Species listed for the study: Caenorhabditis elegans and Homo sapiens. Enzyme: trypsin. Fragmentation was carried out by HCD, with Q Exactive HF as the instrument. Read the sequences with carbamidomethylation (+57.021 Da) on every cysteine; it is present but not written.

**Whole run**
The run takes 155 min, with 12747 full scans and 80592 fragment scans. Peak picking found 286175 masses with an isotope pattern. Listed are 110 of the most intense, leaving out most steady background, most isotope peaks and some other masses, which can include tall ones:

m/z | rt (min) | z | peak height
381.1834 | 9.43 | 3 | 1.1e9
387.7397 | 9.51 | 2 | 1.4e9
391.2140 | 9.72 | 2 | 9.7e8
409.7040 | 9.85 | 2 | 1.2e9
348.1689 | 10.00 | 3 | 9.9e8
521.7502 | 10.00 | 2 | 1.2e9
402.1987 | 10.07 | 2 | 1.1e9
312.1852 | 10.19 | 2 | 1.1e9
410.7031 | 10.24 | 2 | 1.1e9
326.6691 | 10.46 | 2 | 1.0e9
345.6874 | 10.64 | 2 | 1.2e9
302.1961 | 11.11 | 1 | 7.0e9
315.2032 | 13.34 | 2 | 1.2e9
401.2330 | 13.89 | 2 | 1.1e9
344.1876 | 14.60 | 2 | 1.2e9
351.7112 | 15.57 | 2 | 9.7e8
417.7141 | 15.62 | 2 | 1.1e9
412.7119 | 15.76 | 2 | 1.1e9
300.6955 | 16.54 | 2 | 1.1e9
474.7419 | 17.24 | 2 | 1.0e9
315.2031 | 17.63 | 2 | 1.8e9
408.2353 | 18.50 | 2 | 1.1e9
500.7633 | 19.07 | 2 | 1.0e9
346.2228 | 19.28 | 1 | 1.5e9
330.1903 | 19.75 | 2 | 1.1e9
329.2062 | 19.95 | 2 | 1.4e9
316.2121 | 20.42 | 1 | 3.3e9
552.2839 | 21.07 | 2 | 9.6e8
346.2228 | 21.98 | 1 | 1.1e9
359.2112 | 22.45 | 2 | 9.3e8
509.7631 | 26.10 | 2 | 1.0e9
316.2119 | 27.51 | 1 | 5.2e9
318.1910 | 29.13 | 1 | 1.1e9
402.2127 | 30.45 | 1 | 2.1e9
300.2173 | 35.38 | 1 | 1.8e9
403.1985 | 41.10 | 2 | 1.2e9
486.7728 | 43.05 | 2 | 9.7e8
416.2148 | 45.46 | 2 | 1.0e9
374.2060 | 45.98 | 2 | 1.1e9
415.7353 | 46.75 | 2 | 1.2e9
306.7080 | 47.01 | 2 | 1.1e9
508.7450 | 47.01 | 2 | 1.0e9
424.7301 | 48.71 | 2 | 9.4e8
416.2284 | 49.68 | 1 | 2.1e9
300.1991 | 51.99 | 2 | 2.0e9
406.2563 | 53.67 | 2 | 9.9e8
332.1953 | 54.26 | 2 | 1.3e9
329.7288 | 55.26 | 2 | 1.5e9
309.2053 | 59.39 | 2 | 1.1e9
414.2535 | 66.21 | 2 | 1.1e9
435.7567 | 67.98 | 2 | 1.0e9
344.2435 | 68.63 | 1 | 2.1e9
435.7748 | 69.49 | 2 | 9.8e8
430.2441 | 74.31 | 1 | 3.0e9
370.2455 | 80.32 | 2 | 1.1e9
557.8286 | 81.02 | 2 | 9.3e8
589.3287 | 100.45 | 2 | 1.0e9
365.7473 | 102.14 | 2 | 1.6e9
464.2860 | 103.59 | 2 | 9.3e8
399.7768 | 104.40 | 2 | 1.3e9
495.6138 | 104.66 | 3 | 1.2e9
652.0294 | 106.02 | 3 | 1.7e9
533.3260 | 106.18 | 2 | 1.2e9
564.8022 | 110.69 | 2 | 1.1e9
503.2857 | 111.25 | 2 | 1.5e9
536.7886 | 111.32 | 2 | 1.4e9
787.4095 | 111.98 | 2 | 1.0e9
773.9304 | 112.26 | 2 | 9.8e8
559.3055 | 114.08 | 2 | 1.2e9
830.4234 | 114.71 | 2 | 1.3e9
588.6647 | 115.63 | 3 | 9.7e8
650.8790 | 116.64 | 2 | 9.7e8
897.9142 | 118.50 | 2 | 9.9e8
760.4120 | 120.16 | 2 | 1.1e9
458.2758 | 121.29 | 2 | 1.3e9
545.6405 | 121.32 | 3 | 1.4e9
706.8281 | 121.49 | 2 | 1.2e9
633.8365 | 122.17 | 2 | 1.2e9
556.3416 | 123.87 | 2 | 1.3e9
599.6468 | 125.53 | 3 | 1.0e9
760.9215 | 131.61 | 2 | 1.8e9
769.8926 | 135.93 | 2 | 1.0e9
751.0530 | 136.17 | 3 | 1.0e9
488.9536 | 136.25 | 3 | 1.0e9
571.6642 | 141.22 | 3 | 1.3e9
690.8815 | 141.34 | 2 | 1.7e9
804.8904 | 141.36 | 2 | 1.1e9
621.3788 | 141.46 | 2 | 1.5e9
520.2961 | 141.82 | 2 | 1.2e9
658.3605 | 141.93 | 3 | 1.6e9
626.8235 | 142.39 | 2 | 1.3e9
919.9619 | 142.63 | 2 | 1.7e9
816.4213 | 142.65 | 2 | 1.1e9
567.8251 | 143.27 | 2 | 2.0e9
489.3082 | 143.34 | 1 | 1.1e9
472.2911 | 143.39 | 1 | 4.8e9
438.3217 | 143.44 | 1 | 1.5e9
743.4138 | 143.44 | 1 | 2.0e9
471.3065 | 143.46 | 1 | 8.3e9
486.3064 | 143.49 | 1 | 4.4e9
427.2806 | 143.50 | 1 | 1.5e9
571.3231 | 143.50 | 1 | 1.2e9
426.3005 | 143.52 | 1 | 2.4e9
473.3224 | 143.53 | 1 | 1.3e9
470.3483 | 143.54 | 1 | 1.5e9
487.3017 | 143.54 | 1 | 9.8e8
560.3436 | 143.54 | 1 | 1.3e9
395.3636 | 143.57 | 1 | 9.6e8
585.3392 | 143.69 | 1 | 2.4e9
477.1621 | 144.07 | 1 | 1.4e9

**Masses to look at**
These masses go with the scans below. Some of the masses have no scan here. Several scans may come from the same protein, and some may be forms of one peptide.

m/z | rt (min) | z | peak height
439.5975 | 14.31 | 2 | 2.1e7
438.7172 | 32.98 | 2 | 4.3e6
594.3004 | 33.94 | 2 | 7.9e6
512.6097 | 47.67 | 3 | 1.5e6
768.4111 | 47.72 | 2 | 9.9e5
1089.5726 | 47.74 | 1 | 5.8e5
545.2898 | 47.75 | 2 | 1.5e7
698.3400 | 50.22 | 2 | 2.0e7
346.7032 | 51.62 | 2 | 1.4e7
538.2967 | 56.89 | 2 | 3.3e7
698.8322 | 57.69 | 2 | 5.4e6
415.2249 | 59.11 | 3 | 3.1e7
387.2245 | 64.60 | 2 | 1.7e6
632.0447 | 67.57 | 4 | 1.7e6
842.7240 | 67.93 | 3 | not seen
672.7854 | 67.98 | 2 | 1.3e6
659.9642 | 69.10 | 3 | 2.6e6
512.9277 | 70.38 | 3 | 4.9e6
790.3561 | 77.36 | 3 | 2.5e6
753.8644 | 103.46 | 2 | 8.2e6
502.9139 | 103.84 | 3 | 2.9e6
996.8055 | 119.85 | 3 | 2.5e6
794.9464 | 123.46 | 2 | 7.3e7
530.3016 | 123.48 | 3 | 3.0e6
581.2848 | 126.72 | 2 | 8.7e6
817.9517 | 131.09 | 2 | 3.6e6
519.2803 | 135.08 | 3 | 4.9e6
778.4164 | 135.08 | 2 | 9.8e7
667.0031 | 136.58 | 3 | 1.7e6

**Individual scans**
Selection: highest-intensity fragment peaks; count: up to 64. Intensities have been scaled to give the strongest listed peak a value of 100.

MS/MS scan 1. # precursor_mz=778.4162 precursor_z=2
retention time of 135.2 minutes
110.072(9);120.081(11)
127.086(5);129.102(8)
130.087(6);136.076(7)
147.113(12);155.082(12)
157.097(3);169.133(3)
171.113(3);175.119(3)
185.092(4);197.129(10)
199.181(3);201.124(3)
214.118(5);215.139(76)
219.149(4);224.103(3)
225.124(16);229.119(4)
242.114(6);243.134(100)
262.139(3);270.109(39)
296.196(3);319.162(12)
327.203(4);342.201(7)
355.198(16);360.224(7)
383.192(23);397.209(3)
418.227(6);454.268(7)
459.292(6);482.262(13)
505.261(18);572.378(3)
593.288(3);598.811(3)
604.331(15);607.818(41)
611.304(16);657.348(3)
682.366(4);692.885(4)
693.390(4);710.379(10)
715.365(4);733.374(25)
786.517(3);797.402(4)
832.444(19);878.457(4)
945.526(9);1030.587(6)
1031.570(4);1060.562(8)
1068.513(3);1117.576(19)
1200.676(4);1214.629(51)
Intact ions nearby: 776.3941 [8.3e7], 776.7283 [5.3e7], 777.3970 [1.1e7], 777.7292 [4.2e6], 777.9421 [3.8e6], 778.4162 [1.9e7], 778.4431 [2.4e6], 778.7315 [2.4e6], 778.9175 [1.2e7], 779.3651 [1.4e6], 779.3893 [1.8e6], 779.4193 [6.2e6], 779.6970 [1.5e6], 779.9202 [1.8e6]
Ions assigned: {"internal-PG-CO": 127.086, "y1-H2O": 129.102, "y1-NH3": 130.087, "y1": 147.113, "internal-PG": 155.082, "internal-VG": 157.097, "internal-VP-CO": 169.133, "internal-VP": 197.129, "internal-DL-CO": 201.124, "a2": 215.139, "b2-H2O": 225.124, "internal-DL": 229.119, "b2": 243.134, "y2": 262.139, "internal-PGD": 270.109, "y3": 319.162, "b3": 342.201, "internal-PGDL": 383.192, "y4": 418.227, "internal-PGDLV": 482.262, "y5": 505.261, "b6-H2O": 593.288, "y12-H2O(2+)": 598.811, "y6": 604.331, "y12(2+)": 607.818, "b6": 611.304, "y13(2+)": 657.348, "y7-H2O": 715.365, "y7": 733.374, "y8": 832.444, "y9": 945.526, "y10": 1060.562, "y11": 1117.576, "y12": 1214.629}
Call: ELVPGDLVEVSVGDK (confidence 99%)
Protein: Calcium-transporting ATPase (sca-1, G5EEK8)

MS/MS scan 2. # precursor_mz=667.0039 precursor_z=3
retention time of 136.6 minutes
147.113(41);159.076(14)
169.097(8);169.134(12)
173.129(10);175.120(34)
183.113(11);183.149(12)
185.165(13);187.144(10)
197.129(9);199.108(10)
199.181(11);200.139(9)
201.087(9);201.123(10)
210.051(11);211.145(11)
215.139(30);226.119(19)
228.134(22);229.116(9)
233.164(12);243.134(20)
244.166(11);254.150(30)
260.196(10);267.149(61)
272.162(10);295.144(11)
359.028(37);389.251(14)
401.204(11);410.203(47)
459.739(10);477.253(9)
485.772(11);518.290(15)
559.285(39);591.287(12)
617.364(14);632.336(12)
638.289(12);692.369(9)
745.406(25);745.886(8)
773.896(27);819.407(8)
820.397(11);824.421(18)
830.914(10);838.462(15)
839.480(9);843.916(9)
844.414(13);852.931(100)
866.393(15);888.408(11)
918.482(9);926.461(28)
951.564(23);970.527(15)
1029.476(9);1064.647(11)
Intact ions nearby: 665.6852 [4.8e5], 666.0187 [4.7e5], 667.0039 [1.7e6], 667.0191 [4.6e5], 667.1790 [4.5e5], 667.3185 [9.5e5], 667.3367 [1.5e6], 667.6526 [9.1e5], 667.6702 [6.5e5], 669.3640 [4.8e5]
Ions assigned: {"y1": 175.120, "internal-GLT-H2O": 254.150, "a2": 267.149, "internal-GLT": 272.162, "b2": 295.144, "y3": 389.251, "y8-NH3(2+)": 477.253, "y8(2+)": 485.772, "y4": 518.290, "y5": 617.364, "y14(2+)": 773.896, "y15(2+)": 824.421, "y16-H2O(2+)": 843.916, "y16-NH3(2+)": 844.414, "y16(2+)": 852.931, "y17(2+)": 926.461, "y8": 970.527, "b10": 1029.476}
Call: FFGTGPEGLTPQQVETLR with a sodium ion in place of a proton (+21.982 Da); the site is not settled (confidence 90%)
Protein: Calcium-transporting ATPase (sca-1, G5EEK8)

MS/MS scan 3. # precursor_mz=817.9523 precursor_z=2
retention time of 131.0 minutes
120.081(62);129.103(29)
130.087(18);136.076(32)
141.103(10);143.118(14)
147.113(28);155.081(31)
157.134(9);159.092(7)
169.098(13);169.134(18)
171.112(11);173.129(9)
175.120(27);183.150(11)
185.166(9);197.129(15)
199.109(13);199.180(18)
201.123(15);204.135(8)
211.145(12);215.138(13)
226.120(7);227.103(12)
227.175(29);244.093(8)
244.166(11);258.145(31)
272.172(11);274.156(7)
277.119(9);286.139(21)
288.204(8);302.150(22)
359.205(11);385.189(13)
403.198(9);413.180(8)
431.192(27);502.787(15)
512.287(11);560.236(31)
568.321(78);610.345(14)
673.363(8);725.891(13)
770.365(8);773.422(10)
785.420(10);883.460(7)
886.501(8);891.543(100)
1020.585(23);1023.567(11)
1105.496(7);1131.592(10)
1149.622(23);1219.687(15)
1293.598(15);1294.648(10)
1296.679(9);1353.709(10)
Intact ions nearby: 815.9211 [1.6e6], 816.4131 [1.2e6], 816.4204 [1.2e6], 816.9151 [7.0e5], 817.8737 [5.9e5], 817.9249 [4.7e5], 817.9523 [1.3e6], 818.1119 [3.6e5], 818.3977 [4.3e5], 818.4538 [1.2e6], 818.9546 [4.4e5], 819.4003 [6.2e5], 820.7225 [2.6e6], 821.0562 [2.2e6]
Ions assigned: {"imm. F": 120.081, "a2": 157.134, "y1": 175.120, "internal-APG": 226.120, "y2": 272.172, "internal-PGF": 302.150, "internal-PGFE": 431.192, "internal-PGFEE": 560.236, "y5": 568.321, "y13(2+)": 725.891, "y8": 891.543, "y9": 1020.585, "y10": 1149.622, "y11": 1296.679, "y12": 1353.709}
Call: IAPGFEEPLIPQAPR (confidence 99%)
Protein: Microtubule-associated protein futsch (maph-1.2, A9UJN7)

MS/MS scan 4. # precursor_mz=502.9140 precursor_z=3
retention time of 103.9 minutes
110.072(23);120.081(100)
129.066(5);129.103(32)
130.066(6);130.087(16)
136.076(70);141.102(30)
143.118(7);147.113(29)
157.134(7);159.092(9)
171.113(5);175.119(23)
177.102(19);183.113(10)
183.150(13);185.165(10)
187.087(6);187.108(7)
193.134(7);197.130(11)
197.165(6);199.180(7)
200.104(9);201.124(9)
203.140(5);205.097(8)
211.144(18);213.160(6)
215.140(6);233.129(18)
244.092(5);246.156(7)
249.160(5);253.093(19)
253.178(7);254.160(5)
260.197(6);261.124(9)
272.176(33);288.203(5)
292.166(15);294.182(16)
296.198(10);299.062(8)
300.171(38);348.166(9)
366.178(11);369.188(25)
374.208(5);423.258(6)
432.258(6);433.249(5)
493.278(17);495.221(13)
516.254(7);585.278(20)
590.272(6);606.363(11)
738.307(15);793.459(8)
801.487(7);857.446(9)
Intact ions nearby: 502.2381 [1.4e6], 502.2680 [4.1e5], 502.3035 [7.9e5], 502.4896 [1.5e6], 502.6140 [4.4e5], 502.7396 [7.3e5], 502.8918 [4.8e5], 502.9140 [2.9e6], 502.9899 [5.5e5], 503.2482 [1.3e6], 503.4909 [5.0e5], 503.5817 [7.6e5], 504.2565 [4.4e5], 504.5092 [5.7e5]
Ions assigned: {"imm. H": 110.072, "imm. F": 120.081, "y1-H2O": 129.103, "y1-NH3": 130.087, "imm. Y": 136.076, "y1": 147.113, "b2": 253.093, "y2": 294.182, "b3-H2O": 348.166, "b3": 366.178, "y4": 493.278, "b4": 495.221, "y5": 606.363, "b6": 738.307}
Call: HDLEQDYLAQFK (confidence 99%)
Protein: PX domain-containing protein (snx-6, D9PTP5)

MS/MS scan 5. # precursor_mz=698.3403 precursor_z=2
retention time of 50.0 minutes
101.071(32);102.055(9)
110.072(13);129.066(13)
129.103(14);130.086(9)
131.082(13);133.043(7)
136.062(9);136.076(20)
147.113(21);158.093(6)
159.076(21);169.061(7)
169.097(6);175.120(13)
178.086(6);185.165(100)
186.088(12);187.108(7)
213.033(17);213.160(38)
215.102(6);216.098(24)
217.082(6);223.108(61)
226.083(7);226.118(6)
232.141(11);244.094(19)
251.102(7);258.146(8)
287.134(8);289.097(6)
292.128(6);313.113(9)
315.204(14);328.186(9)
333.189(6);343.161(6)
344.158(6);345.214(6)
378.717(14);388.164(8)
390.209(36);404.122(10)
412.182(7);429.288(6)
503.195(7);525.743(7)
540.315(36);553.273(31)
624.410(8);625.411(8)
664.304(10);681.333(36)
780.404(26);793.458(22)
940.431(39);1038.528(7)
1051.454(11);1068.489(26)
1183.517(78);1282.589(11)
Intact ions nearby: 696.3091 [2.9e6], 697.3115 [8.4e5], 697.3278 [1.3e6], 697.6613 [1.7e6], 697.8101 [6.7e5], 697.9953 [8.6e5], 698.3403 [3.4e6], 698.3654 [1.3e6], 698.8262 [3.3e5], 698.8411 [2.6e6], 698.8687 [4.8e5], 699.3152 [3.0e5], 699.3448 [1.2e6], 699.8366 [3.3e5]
Ions assigned: {"imm. Q": 101.071, "internal-GT-CO": 131.082, "imm. C(cam)": 133.043, "imm. Y": 136.076, "y1-NH3": 158.093, "internal-GT": 159.076, "y1": 175.120, "a2": 185.165, "internal-VD-CO": 187.108, "b2": 213.160, "internal-VD": 215.102, "internal-GTG": 216.098, "y2": 232.141, "internal-DQ": 244.094, "internal-QC": 289.097, "internal-QY": 292.128, "b3": 328.186, "y3": 333.189, "internal-VDQ": 343.161, "internal-QCV": 388.164, "y4": 390.209, "internal-DQC": 404.122, "internal-VDQC": 503.195, "y9-H2O(2+)": 525.743, "y5": 553.273, "y6-NH3": 664.304, "y6": 681.333, "y7": 780.404, "y8": 940.431, "y9-NH3": 1051.454, "y9": 1068.489, "y10": 1183.517, "y11": 1282.589}
Call: IVDQCVQYGTGR (confidence 99%)
Protein: Calcium-transporting ATPase (sca-1, G5EEK8)

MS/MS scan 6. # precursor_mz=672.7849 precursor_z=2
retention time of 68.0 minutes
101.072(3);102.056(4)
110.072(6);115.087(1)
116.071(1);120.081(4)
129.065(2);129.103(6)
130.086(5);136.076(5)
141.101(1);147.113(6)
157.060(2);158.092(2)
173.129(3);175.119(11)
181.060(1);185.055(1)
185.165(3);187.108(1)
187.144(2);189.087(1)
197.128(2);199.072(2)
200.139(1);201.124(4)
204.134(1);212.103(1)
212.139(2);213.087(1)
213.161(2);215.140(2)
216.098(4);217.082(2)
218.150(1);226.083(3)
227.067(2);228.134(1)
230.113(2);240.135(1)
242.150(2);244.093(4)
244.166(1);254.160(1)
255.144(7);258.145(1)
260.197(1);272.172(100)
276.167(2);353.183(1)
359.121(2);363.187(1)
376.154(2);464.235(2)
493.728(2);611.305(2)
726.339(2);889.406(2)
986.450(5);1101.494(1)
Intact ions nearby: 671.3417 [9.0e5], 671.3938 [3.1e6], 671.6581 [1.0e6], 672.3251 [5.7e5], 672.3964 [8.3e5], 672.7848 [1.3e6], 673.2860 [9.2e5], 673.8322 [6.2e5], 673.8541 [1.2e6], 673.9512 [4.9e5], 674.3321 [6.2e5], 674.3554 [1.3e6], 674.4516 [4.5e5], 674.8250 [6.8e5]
Ions assigned: {"imm. E": 102.056, "imm. F": 120.081, "y1-H2O": 129.103, "y1-NH3": 130.086, "imm. Y": 136.076, "y1": 147.113, "a2": 216.098, "b2-H2O": 226.083, "b2-NH3": 227.067, "b2": 244.093, "y2-H2O": 258.145, "b3": 359.121, "y3": 363.187, "internal-DPY": 376.154, "y4": 464.235, "y8(2+)": 493.728, "y5": 611.305, "y6": 726.339, "y7": 889.406, "y8": 986.450}
Call: NEDPYDFTSEK (confidence 99%)
Protein: RNA-directed RNA polymerase (ego-1, G5EBQ3)

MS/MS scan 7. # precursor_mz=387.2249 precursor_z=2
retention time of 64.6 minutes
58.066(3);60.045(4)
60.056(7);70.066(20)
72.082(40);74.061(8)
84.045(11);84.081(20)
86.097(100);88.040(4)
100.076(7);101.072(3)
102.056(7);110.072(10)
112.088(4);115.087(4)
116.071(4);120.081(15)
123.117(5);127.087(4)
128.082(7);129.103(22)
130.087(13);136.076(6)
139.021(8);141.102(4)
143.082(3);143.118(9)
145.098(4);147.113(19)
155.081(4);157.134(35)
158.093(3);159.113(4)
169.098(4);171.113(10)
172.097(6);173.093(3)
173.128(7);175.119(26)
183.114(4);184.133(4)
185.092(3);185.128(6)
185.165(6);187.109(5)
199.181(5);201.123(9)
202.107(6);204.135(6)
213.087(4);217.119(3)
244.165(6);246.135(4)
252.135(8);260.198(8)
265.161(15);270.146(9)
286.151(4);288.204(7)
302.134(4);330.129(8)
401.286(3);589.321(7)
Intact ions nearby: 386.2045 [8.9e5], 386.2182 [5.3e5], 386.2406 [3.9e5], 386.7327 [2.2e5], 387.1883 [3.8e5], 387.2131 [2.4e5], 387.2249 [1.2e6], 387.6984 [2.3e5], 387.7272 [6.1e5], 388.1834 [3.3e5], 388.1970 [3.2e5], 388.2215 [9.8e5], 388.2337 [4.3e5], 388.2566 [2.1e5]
Ions assigned: none
Call: no confident match

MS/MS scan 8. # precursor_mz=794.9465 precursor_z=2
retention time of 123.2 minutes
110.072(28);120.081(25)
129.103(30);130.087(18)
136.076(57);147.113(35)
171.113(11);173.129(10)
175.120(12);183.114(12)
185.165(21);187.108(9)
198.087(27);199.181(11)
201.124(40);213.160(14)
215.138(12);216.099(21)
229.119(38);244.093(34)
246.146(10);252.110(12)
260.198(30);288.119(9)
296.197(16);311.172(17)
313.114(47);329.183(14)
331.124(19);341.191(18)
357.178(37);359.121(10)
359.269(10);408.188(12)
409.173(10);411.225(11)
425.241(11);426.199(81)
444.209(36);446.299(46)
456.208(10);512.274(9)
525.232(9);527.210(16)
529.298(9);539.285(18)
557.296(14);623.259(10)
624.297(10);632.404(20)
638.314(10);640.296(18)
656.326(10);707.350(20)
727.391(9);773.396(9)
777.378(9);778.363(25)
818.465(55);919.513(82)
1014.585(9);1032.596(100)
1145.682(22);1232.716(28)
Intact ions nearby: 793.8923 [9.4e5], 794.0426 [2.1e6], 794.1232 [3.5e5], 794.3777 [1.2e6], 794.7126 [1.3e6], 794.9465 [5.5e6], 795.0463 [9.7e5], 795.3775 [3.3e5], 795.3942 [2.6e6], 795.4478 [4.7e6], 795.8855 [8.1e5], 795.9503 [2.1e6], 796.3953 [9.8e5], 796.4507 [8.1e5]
Ions assigned: {"y1-H2O": 129.103, "y1-NH3": 130.087, "y1": 147.113, "internal-VI-CO": 185.165, "internal-SV": 187.108, "internal-QS-H2O": 198.087, "a2": 201.124, "internal-VI": 213.160, "internal-LT": 215.138, "internal-QS": 216.099, "b2": 229.119, "internal-DQ": 244.093, "y2": 260.198, "internal-TGE": 288.119, "internal-DQS-H2O": 313.114, "a3": 329.183, "internal-DQS": 331.124, "b3": 357.178, "y3": 359.269, "b4-H2O": 426.199, "b4": 444.209, "y4": 446.299, "a5": 529.298, "b5-H2O": 539.285, "b5": 557.296, "y6": 632.404, "y8": 818.465, "y9": 919.513, "y10-H2O": 1014.585, "y10": 1032.596, "y11": 1145.682, "y12": 1232.716}
Call: IDQSILTGESVSVIK (confidence 99%)
Protein: Calcium-transporting ATPase (sca-1, G5EEK8)

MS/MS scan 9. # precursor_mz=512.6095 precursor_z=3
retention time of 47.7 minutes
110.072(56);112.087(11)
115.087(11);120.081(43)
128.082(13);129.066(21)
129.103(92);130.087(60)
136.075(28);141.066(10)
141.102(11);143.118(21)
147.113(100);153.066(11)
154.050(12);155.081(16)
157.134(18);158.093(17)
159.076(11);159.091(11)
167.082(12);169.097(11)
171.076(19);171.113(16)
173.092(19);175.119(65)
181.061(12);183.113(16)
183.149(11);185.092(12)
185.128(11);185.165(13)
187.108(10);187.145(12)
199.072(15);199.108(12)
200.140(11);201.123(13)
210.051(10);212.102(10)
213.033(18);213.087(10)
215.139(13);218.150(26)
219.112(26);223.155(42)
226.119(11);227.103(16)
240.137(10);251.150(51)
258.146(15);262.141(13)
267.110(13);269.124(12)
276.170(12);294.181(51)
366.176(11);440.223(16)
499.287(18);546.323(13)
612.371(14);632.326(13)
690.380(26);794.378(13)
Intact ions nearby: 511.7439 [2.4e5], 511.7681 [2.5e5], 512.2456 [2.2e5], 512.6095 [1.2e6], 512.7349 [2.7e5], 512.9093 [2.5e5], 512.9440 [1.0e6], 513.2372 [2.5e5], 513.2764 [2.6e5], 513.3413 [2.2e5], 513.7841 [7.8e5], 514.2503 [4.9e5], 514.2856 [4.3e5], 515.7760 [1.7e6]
Ions assigned: {"y1-H2O": 129.103, "y1-NH3": 130.087, "y1": 147.113, "b2-NH3": 183.113, "b2": 200.140, "y2-NH3": 201.123, "y2": 218.150, "internal-GIS-H2O": 240.137, "internal-GIS": 258.146, "b5": 499.287, "y6": 546.323, "b6": 612.371, "y8": 690.380}
Call: KAEIGISM[Oxidation]GSGTAVAK (confidence 90%)
Protein: Calcium-transporting ATPase (sca-1, G5EEK8)

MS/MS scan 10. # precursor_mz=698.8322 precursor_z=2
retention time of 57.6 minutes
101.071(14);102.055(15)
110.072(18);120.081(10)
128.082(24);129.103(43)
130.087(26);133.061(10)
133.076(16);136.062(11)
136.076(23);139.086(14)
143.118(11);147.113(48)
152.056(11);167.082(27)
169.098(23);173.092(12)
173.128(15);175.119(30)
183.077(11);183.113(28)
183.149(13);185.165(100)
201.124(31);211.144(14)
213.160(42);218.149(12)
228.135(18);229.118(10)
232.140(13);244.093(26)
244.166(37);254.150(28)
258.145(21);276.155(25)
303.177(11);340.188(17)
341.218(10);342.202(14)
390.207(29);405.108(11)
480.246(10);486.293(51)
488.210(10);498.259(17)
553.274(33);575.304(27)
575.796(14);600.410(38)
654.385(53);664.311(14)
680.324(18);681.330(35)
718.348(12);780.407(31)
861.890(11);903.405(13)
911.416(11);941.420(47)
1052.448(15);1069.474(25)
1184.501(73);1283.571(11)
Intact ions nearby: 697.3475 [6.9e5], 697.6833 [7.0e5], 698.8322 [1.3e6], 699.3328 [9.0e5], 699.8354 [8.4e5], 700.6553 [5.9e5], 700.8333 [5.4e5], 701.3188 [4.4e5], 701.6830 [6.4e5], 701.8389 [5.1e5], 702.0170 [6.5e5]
Ions assigned: {"imm. Q": 101.071, "imm. Y": 136.076, "y1": 175.119, "a2": 185.165, "b2": 213.160, "y2": 232.140, "y4": 390.207, "internal-DQ[Deamidated]C": 405.108, "y5": 553.274, "y6-NH3": 664.311, "y6": 681.330, "y7": 780.407, "y9-NH3": 1052.448, "y9": 1069.474, "y10": 1184.501, "y11": 1283.571}
Call: IVDQ[Deamidated]CVQYGTGR (confidence 45%) or IVDQCVQ[Deamidated]YGTGR (confidence 20%) or other (confidence 35%)
The fragments leave the site open.
Protein: Calcium-transporting ATPase (sca-1, G5EEK8), if the peptide is right

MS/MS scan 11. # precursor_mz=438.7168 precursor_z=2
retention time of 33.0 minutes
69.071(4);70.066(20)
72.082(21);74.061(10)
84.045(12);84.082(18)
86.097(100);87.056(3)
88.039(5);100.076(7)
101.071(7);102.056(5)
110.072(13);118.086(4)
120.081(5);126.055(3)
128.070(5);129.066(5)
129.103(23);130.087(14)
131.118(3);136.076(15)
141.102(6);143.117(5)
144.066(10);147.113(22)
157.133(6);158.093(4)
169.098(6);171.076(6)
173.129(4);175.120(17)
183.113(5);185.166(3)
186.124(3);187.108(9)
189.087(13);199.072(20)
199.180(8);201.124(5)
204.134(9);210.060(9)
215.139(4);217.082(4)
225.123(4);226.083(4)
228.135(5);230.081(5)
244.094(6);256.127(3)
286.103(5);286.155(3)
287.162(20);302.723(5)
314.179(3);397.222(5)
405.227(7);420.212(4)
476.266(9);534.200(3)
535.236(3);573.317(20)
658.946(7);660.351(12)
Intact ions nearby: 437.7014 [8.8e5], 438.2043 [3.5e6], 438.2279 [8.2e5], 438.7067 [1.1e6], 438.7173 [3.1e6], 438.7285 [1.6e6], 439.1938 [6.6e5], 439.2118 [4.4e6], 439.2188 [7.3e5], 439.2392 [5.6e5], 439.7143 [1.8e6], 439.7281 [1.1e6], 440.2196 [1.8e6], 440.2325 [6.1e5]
Ions assigned: {"imm. P": 70.066, "imm. V": 72.082, "imm. T": 74.061, "a1": 88.039, "y1-NH3": 158.093, "y1": 175.120, "a2": 189.087, "b2-H2O": 199.072, "b2": 217.082, "internal-SPA": 256.127, "b3-H2O": 286.103, "y5(2+)": 287.162, "y3": 405.227, "y4": 476.266, "y5": 573.317, "y6": 660.351}
Call: DTSPAMVR (confidence 85%) or other (confidence 15%)
Protein: Aggrecan core protein (CELE_T23E7.2, Q8MXJ1)

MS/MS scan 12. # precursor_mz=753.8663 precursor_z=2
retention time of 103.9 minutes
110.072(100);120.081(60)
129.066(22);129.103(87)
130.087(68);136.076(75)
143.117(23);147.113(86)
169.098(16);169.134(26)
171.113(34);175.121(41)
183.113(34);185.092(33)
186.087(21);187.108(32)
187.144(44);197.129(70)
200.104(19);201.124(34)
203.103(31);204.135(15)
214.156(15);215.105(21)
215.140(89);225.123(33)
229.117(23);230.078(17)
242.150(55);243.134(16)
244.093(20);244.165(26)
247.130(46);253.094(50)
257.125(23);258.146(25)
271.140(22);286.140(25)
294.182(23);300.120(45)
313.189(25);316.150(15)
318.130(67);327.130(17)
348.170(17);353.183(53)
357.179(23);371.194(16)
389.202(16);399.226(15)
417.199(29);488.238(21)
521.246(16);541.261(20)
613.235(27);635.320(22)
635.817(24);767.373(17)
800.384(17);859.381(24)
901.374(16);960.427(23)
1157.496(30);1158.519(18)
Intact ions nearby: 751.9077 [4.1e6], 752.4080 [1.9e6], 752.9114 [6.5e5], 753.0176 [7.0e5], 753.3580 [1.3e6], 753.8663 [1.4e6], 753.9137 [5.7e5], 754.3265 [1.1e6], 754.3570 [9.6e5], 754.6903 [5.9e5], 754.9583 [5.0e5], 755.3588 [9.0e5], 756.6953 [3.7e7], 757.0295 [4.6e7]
The same neutral mass as scan 4, at another charge and at about the same time. Recurring here: that scan's b2, y1 and y2.
Ions assigned: {"imm. H": 110.072, "imm. F": 120.081, "y1-H2O": 129.103, "y1-NH3": 130.087, "imm. Y": 136.076, "y1": 147.113, "b2": 253.094, "y2": 294.182, "internal-LAQ": 313.189, "b3-H2O": 348.170, "internal-LEQ-H2O": 353.183, "internal-LEQ": 371.194, "b7": 901.374}
Call: HDLEQDYLAQFK (confidence 90%)
Protein: PX domain-containing protein (snx-6, D9PTP5)

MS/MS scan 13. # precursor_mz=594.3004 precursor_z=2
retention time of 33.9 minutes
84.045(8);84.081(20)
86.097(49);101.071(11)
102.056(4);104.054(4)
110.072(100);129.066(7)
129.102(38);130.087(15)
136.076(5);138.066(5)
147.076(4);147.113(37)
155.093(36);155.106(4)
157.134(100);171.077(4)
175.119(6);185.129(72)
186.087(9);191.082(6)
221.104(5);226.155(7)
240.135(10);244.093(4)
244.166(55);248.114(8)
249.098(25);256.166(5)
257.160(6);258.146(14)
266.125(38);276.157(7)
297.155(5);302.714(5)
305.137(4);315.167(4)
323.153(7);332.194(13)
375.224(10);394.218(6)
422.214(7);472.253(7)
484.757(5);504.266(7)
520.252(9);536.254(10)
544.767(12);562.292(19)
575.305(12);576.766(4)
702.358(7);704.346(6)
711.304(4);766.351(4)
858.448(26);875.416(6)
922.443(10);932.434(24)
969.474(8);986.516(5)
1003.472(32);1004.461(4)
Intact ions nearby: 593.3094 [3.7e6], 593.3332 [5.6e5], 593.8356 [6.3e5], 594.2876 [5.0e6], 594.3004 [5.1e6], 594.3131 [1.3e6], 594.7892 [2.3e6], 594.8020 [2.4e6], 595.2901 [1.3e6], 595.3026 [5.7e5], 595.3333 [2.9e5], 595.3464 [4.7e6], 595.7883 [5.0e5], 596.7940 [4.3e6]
Ions assigned: {"imm. E-H2O": 84.045, "imm. K-NH3": 84.081, "imm. L/I": 86.097, "imm. E": 102.056, "y1-H2O": 129.102, "y1-NH3": 130.087, "y1": 147.113, "a2": 157.134, "b2": 185.129, "internal-AGG": 186.087, "b3": 256.166, "y2-H2O": 258.146, "y2": 276.157, "y3": 375.224, "y4": 504.266, "y5": 575.305, "y6": 704.346, "y8": 875.416, "y9": 932.434, "y10": 1003.472}
Call: ALAGGNEAEVEK (confidence 99%)
Protein: Microtubule-associated protein futsch (maph-1.2, A9UJN7)

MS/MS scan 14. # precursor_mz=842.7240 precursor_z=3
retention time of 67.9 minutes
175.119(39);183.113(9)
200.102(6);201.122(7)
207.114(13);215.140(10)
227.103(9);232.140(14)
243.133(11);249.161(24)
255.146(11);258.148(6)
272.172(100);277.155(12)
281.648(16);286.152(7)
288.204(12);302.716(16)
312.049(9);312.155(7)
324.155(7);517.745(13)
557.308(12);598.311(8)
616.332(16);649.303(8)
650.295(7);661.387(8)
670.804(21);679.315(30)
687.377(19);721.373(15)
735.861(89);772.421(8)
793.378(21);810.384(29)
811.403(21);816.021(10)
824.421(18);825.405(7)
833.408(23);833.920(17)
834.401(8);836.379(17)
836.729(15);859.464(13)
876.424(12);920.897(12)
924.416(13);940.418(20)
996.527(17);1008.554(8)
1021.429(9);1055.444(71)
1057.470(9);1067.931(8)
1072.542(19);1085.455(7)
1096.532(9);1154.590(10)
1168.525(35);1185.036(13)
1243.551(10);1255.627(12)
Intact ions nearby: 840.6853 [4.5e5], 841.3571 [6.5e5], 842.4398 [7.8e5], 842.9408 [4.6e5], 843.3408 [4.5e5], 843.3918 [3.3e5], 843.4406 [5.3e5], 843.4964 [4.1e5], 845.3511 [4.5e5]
Ions assigned: {"y1": 175.119, "a2": 207.114, "internal-PE": 227.103, "y4(2+)": 281.648, "internal-RE": 286.152, "internal-PPE": 324.155, "y8(2+)": 517.745, "y11-NH3(2+)": 670.804, "y11(2+)": 679.315, "y12(2+)": 735.861, "y13(2+)": 793.378, "b14(2+)": 810.384, "b7": 825.405, "parent-H2O(3+)": 836.379, "y15(2+)": 924.416, "b8": 940.418, "b9": 1055.444, "b10": 1168.525, "y10-NH3": 1243.551}
Call: AYTGREFDDLPPEQQSEACRR isolated at M+1 (confidence 90%)
Protein: Calcium-transporting ATPase (sca-1, G5EEK8)

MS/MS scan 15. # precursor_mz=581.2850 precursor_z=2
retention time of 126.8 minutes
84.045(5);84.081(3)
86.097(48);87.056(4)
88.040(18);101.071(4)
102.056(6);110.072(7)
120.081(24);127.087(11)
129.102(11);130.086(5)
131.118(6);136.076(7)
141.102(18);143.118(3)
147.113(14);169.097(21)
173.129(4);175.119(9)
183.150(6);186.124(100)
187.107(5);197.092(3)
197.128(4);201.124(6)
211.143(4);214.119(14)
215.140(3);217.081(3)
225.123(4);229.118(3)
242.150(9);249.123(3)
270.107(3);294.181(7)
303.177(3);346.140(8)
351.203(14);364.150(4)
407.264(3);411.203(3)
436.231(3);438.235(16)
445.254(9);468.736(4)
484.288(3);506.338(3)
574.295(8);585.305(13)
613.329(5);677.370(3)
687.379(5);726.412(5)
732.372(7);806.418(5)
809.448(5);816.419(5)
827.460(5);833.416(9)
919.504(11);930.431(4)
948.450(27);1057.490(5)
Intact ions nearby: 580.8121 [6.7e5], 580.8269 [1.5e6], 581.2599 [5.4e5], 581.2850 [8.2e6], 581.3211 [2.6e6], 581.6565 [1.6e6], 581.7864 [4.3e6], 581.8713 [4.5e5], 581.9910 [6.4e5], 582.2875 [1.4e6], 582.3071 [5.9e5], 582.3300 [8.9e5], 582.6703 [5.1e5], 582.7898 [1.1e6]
Ions assigned: {"imm. K-NH3": 84.081, "a1": 87.056, "imm. D": 88.040, "imm. F": 120.081, "y1-H2O": 129.102, "y1-NH3": 130.086, "y1": 147.113, "a2": 186.124, "b2-NH3": 197.092, "b2": 214.119, "internal-DT": 217.081, "internal-TF": 249.123, "y2": 294.181, "internal-DTF-H2O": 346.140, "y3": 351.203, "internal-DTF": 364.150, "y4": 438.235, "y5": 585.305, "y6": 732.372, "y7": 833.416, "y8-H2O": 930.431, "y8": 948.450}
Call: NVDTFFSGFK (confidence 99%)
Protein: GP-PDE domain-containing protein (CELE_T12B3.3, Q9UAW8)
Likely interfering peptide: VRIDEITVELEAAQR (3+), giving y1 175.119, y2 303.177, y4 445.254, b4 484.288, y5 574.295, b5 613.329, y6 687.379, b6 726.412, y7 816.419, b7 827.460

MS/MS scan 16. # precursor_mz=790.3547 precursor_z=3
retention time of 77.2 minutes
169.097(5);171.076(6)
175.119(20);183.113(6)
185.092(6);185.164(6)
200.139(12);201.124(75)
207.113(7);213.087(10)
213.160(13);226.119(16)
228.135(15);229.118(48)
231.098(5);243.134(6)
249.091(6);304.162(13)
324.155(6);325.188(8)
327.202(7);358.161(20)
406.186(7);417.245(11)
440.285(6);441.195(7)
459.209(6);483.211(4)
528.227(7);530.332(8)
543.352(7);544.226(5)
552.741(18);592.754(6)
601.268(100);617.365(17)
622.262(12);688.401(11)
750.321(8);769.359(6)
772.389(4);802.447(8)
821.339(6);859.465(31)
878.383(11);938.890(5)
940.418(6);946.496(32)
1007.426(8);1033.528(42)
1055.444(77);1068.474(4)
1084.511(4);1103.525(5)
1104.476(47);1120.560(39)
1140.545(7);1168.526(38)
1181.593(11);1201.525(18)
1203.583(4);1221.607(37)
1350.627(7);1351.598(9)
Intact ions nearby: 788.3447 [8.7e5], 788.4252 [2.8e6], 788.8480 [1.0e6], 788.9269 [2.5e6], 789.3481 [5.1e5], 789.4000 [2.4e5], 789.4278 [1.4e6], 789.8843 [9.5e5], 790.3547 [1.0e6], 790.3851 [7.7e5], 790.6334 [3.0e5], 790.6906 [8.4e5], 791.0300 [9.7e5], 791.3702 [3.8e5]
Ions assigned: {"y1": 175.119, "a2": 207.113, "internal-PPE": 324.155, "y3": 406.186, "internal-DDLP": 441.195, "b9(2+)": 528.227, "y9-NH3(2+)": 544.226, "y9(2+)": 552.741, "y10-NH3(2+)": 592.754, "y10(2+)": 601.268, "y5": 622.262, "y6": 750.321, "y7": 878.383, "b8": 940.418, "y8": 1007.426, "b9": 1055.444, "y9": 1104.476, "b10": 1168.526, "y10": 1201.525}
Call: AYTGREFDDLPPEQQSEACR (confidence 99%)
Protein: Calcium-transporting ATPase (sca-1, G5EEK8)

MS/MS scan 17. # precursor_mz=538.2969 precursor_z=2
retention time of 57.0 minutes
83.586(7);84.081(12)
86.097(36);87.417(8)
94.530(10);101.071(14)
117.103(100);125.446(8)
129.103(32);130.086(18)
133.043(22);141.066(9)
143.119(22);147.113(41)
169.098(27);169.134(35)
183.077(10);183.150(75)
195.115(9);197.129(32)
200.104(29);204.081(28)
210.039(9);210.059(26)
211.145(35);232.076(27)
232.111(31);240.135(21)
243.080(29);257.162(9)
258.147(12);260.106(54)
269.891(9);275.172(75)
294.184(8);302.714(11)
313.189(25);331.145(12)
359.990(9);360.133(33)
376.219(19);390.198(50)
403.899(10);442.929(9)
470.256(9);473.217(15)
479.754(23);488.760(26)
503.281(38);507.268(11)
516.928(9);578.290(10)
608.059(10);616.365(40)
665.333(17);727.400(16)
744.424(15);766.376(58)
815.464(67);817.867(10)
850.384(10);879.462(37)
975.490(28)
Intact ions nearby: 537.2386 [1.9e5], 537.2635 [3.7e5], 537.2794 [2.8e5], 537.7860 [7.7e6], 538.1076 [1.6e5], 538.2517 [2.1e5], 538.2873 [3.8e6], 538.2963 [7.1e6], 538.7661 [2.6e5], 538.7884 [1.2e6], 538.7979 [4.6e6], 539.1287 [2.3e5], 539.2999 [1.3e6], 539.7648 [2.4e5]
Ions assigned: {"imm. K-NH3": 84.081, "imm. L/I": 86.097, "imm. Q": 101.071, "y1-H2O": 129.103, "y1-NH3": 130.086, "y1": 147.113, "a2": 169.134, "b2": 197.129, "y2-H2O": 257.162, "y2-NH3": 258.147, "y2": 275.172, "y3": 376.219, "y9-H2O(2+)": 479.754, "y9(2+)": 488.760, "y6": 665.333, "y7": 766.376, "y8": 879.462}
Call: VPLTSAMTQK (confidence 99%)
Protein: Calcium-transporting ATPase (sca-1, G5EEK8)
Likely interfering peptide: VCAQLIDGAK (2+), giving b2 260.106, b3 331.145, y4 390.198, y5 503.281, y6 616.365, y7 744.424, y8 815.464, y9 975.490

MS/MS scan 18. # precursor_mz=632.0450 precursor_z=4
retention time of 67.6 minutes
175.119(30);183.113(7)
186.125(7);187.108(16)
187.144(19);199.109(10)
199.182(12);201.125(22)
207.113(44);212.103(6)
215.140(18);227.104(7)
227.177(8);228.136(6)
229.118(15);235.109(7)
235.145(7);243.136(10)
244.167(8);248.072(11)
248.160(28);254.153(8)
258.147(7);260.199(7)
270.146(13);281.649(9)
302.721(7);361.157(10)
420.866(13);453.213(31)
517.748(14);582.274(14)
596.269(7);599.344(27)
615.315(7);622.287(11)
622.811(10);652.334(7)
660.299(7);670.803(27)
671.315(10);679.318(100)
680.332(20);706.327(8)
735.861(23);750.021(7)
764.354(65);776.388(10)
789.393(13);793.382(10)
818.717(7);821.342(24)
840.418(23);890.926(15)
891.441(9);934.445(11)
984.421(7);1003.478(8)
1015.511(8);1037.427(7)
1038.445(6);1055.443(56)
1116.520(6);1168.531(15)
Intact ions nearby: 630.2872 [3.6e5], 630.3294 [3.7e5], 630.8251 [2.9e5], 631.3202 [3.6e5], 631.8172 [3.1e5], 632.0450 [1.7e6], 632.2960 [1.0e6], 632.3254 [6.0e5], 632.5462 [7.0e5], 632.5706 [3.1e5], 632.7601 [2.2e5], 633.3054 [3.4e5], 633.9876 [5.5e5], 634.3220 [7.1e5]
Relative to scan 16, this peptide measures about 156.11 Da heavier. Recurring here: scan 16's b9, b10 and y1. Moved by the same mass, divided by the ion's charge: that scan's y10(2+) to 679.318 (y11(2+) here).
Ions assigned: {"y1": 175.119, "internal-PE-CO": 199.109, "internal-DL-CO": 201.125, "a2": 207.113, "internal-PE": 227.104, "internal-DL": 229.118, "b2": 235.109, "y4(2+)": 281.649, "y10(3+)": 420.866, "y11(3+)": 453.213, "y8(2+)": 517.748, "y9(2+)": 582.274, "y10-NH3(2+)": 622.287, "b6-H2O": 660.299, "y11-NH3(2+)": 670.803, "y11(2+)": 679.318, "y12(2+)": 735.861, "y19(3+)": 764.354, "y13(2+)": 793.382, "y20(3+)": 818.717, "b9-H2O": 1037.427, "b9": 1055.443, "b10": 1168.531}
Call: AYTGREFDDLPPEQQSEACRR (confidence 99%)
Protein: Calcium-transporting ATPase (sca-1, G5EEK8)

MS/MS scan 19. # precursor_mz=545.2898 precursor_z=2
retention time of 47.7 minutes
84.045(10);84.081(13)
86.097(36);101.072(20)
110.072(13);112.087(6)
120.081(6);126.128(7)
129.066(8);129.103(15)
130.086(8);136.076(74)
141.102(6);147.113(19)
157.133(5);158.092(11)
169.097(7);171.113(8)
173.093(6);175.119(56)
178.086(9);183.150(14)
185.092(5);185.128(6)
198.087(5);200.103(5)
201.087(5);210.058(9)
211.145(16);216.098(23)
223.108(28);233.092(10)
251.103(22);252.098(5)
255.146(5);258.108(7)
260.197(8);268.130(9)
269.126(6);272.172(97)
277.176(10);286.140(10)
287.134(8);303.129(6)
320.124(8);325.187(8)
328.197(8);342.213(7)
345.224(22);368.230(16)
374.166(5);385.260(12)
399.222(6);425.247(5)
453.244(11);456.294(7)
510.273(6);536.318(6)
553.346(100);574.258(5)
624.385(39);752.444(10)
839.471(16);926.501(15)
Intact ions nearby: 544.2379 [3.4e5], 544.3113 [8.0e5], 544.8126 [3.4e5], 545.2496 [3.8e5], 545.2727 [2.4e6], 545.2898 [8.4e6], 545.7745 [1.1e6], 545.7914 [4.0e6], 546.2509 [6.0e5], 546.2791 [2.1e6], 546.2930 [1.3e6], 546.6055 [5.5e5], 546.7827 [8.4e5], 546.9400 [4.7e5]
Ions assigned: {"imm. Q-NH3": 84.045, "imm. L/I": 86.097, "imm. Q": 101.072, "imm. R-NH3": 112.087, "imm. Y": 136.076, "internal-AP-CO": 141.102, "y1-NH3": 158.092, "internal-AP": 169.097, "y1": 175.119, "internal-PL-CO": 183.150, "internal-SQ-H2O": 198.087, "internal-QA": 200.103, "internal-PL": 211.145, "internal-SQ": 216.098, "a2": 223.108, "b2-H2O": 233.092, "b2": 251.103, "internal-SQA-H2O": 269.126, "y5(2+)": 277.176, "internal-SQA": 287.134, "internal-SSQ": 303.129, "b3-H2O": 320.124, "y3-NH3": 368.230, "internal-SSQA": 374.166, "y3": 385.260, "y4": 456.294, "y5-NH3": 536.318, "y5": 553.346, "y6": 624.385, "y7": 752.444, "y8": 839.471, "y9": 926.501}
Call: YSSQAPAPLR (confidence 99%)
Protein: Aggrecan core protein (CELE_T23E7.2, Q8MXJ1)

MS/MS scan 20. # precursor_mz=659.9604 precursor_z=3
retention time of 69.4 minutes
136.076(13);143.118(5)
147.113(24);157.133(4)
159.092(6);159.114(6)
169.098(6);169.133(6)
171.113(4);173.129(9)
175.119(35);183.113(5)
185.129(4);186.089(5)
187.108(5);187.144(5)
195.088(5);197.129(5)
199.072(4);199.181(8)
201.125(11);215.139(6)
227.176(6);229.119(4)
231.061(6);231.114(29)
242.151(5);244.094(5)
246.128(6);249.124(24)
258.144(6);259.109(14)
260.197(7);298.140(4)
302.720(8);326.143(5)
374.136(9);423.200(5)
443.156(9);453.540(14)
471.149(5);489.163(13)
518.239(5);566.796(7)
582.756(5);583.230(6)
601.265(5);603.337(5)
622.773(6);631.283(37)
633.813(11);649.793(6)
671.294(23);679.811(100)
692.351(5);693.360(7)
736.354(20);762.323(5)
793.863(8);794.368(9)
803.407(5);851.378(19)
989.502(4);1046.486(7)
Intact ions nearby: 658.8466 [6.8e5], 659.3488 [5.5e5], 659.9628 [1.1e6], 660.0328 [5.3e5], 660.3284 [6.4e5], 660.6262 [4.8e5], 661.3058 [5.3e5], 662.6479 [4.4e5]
Ions assigned: {"y1": 175.119, "internal-DL-CO": 201.125, "internal-DL": 229.119, "internal-DD": 231.061, "y3(2+)": 246.128, "a2": 249.124, "b2-H2O": 259.109, "b3-H2O": 374.136, "b4-H2O": 489.163, "y8(2+)": 518.239, "y9(2+)": 582.756, "y10-NH3(2+)": 622.773, "y10(2+)": 631.283, "y11-NH3(2+)": 671.294, "y11(2+)": 679.811, "y12(2+)": 736.354, "y13(2+)": 793.863, "y13(2+) M+1": 794.368, "y14(2+)": 851.378}
Call: EFDDLPPEQ[Deamidated]QSEACRR (confidence 45%) or EFDDLPPEQQ[Deamidated]SEACRR (confidence 45%)
The fragments leave the site open.
Protein: Calcium-transporting ATPase (sca-1, G5EEK8)

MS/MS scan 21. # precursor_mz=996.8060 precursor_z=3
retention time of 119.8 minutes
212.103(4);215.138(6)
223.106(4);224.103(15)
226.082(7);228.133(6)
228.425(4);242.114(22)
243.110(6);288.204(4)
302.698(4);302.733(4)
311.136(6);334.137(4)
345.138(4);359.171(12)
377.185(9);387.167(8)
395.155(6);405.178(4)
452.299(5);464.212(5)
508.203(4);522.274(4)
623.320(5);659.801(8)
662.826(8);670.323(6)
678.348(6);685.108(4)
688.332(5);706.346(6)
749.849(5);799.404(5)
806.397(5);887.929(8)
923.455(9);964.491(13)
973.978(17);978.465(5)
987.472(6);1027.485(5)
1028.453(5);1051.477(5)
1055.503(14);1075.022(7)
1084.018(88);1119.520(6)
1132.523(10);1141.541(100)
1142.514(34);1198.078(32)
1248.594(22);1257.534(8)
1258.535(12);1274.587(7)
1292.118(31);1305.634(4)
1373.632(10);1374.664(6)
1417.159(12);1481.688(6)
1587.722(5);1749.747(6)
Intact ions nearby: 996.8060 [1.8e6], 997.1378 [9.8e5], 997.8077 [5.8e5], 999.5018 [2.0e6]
Ions assigned: {"internal-TI": 215.138, "b3-H2O": 224.103, "b3": 242.114, "a4": 377.185, "b4-H2O": 387.167, "b4": 405.178, "y11(2+)": 662.826, "a7": 678.348, "b7-H2O": 688.332, "b7": 706.346, "y13(2+)": 749.849, "y14(2+)": 806.397, "y15(2+)": 887.929, "y16(2+)": 923.455, "y17(2+)": 973.978, "y18(2+)": 1055.503, "y19-H2O(2+)": 1075.022, "y19(2+)": 1084.018, "y20-H2O(2+)": 1132.523, "y20(2+)": 1141.541, "b11": 1142.514, "y21(2+)": 1198.078, "y22(2+)": 1248.594, "y23(2+)": 1292.118, "y24(2+)": 1373.632, "y25(2+)": 1417.159, "y13-NH3": 1481.688}
Call: GPSYSTIN[Deamidated]GYTAYISSPSYVETESTRR isolated at M+1 (confidence 90%)
Protein: Aggrecan core protein (CELE_T23E7.2, Q8MXJ1)

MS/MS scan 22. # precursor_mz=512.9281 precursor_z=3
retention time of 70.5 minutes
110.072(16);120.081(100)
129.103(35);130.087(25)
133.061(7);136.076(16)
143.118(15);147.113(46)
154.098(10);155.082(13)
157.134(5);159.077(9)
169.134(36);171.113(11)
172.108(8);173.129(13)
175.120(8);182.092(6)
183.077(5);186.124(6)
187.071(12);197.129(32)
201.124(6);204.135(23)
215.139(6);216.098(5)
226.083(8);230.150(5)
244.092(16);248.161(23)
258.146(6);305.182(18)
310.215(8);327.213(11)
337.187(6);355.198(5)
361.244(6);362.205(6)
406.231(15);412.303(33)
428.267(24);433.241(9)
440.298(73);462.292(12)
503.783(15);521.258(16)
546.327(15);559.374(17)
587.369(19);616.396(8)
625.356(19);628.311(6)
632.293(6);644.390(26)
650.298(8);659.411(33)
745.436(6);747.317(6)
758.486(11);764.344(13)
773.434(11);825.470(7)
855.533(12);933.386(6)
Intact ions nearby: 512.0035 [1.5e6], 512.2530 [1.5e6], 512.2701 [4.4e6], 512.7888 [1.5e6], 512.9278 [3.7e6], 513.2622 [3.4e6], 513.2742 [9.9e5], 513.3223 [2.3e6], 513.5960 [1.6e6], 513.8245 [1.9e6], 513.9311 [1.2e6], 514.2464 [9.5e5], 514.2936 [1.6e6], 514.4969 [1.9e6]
Ions assigned: {"imm. F": 120.081, "y1-H2O": 129.103, "y1-NH3": 130.087, "internal-IG-CO": 143.118, "y1": 147.113, "internal-TG": 159.077, "internal-IG": 171.113, "y2-H2O": 186.124, "internal-GE": 187.071, "y2": 204.135, "internal-EN-CO": 216.098, "internal-EN-H2O": 226.083, "internal-EN": 244.092, "y3": 305.182, "b3": 327.213, "y4": 406.231, "a4": 412.303, "b4": 440.298, "y5": 521.258, "a5": 559.374, "b5": 587.369, "a6": 616.396, "y6-H2O": 632.293, "b6": 644.390, "y6": 650.298, "a7": 745.436, "y7-NH3": 747.317, "y7": 764.344, "b7": 773.434, "y9-NH3": 933.386}
Call: RIGLFGENEDTTGK (confidence 99%)
Protein: Calcium-transporting ATPase (sca-1, G5EEK8)

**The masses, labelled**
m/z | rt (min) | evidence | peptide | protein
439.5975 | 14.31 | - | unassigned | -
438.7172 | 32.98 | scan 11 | DTSPAMVR | Aggrecan core protein (Q8MXJ1)
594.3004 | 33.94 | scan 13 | ALAGGNEAEVEK | maph-1.2
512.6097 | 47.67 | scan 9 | KAEIGISM[Oxidation]GSGTAVAK | sca-1
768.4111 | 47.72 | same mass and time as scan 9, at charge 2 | KAEIGISM[Oxidation]GSGTAVAK | sca-1
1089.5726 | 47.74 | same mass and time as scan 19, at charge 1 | YSSQAPAPLR | Aggrecan core protein (Q8MXJ1)
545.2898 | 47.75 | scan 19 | YSSQAPAPLR | Aggrecan core protein (Q8MXJ1)
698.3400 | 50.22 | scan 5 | IVDQCVQYGTGR | sca-1
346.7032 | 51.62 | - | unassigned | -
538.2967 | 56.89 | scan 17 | VPLTSAMTQK | sca-1
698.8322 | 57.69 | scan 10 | IVDQ[Deamidated]CVQYGTGR (only a guess) | sca-1, if the peptide is right
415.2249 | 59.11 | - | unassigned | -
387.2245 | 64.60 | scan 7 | unassigned | -
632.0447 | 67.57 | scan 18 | AYTGREFDDLPPEQQSEACRR | sca-1
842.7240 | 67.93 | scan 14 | AYTGREFDDLPPEQQSEACRR isolated at M+1 | sca-1
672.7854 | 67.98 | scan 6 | NEDPYDFTSEK | ego-1
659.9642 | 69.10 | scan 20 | EFDDLPPEQ[Deamidated]QSEACRR (site uncertain) | sca-1
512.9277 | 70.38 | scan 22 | RIGLFGENEDTTGK | sca-1
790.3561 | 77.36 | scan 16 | AYTGREFDDLPPEQQSEACR | sca-1
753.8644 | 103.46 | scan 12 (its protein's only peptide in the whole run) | HDLEQDYLAQFK | snx-6 (rests on one peptide)
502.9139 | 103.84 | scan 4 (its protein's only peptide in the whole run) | HDLEQDYLAQFK | snx-6 (rests on one peptide)
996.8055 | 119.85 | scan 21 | GPSYSTIN[Deamidated]GYTAYISSPSYVETESTRR isolated at M+1 | Aggrecan core protein (Q8MXJ1)
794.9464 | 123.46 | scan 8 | IDQSILTGESVSVIK | sca-1
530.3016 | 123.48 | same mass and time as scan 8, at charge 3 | IDQSILTGESVSVIK | sca-1
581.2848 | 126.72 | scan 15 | NVDTFFSGFK | GP-PDE domain-containing protein (Q9UAW8)
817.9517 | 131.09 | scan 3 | IAPGFEEPLIPQAPR | maph-1.2
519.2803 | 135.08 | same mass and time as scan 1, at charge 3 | ELVPGDLVEVSVGDK | sca-1
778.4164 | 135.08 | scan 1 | ELVPGDLVEVSVGDK | sca-1
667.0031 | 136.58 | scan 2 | FFGTGPEGLTPQQVETLR and a sodium ion in place of a proton (+21.982 Da), position not fixed by the fragments | sca-1

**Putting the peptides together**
- Scans 1, 2, 5, 8, 9, 14, 16, 17, 18, 20 and 22: 10 peptides of Calcium-transporting ATPase (sca-1, G5EEK8). These scans cover residues 15-32, 146-160, 177-191, 536-557, 639-673 and 714-729 of its 1059 residues. Scan 10 may belong here too.
- Scans 3 and 13: 2 peptides of Microtubule-associated protein futsch (maph-1.2, A9UJN7). These scans cover residues 153-164 and 563-577 of its 874 residues.
- Scans 11, 19 and 21: 3 peptides of Aggrecan core protein (CELE_T23E7.2, Q8MXJ1). These scans cover residues 720-729, 828-854 and 861-868 of its 908 residues.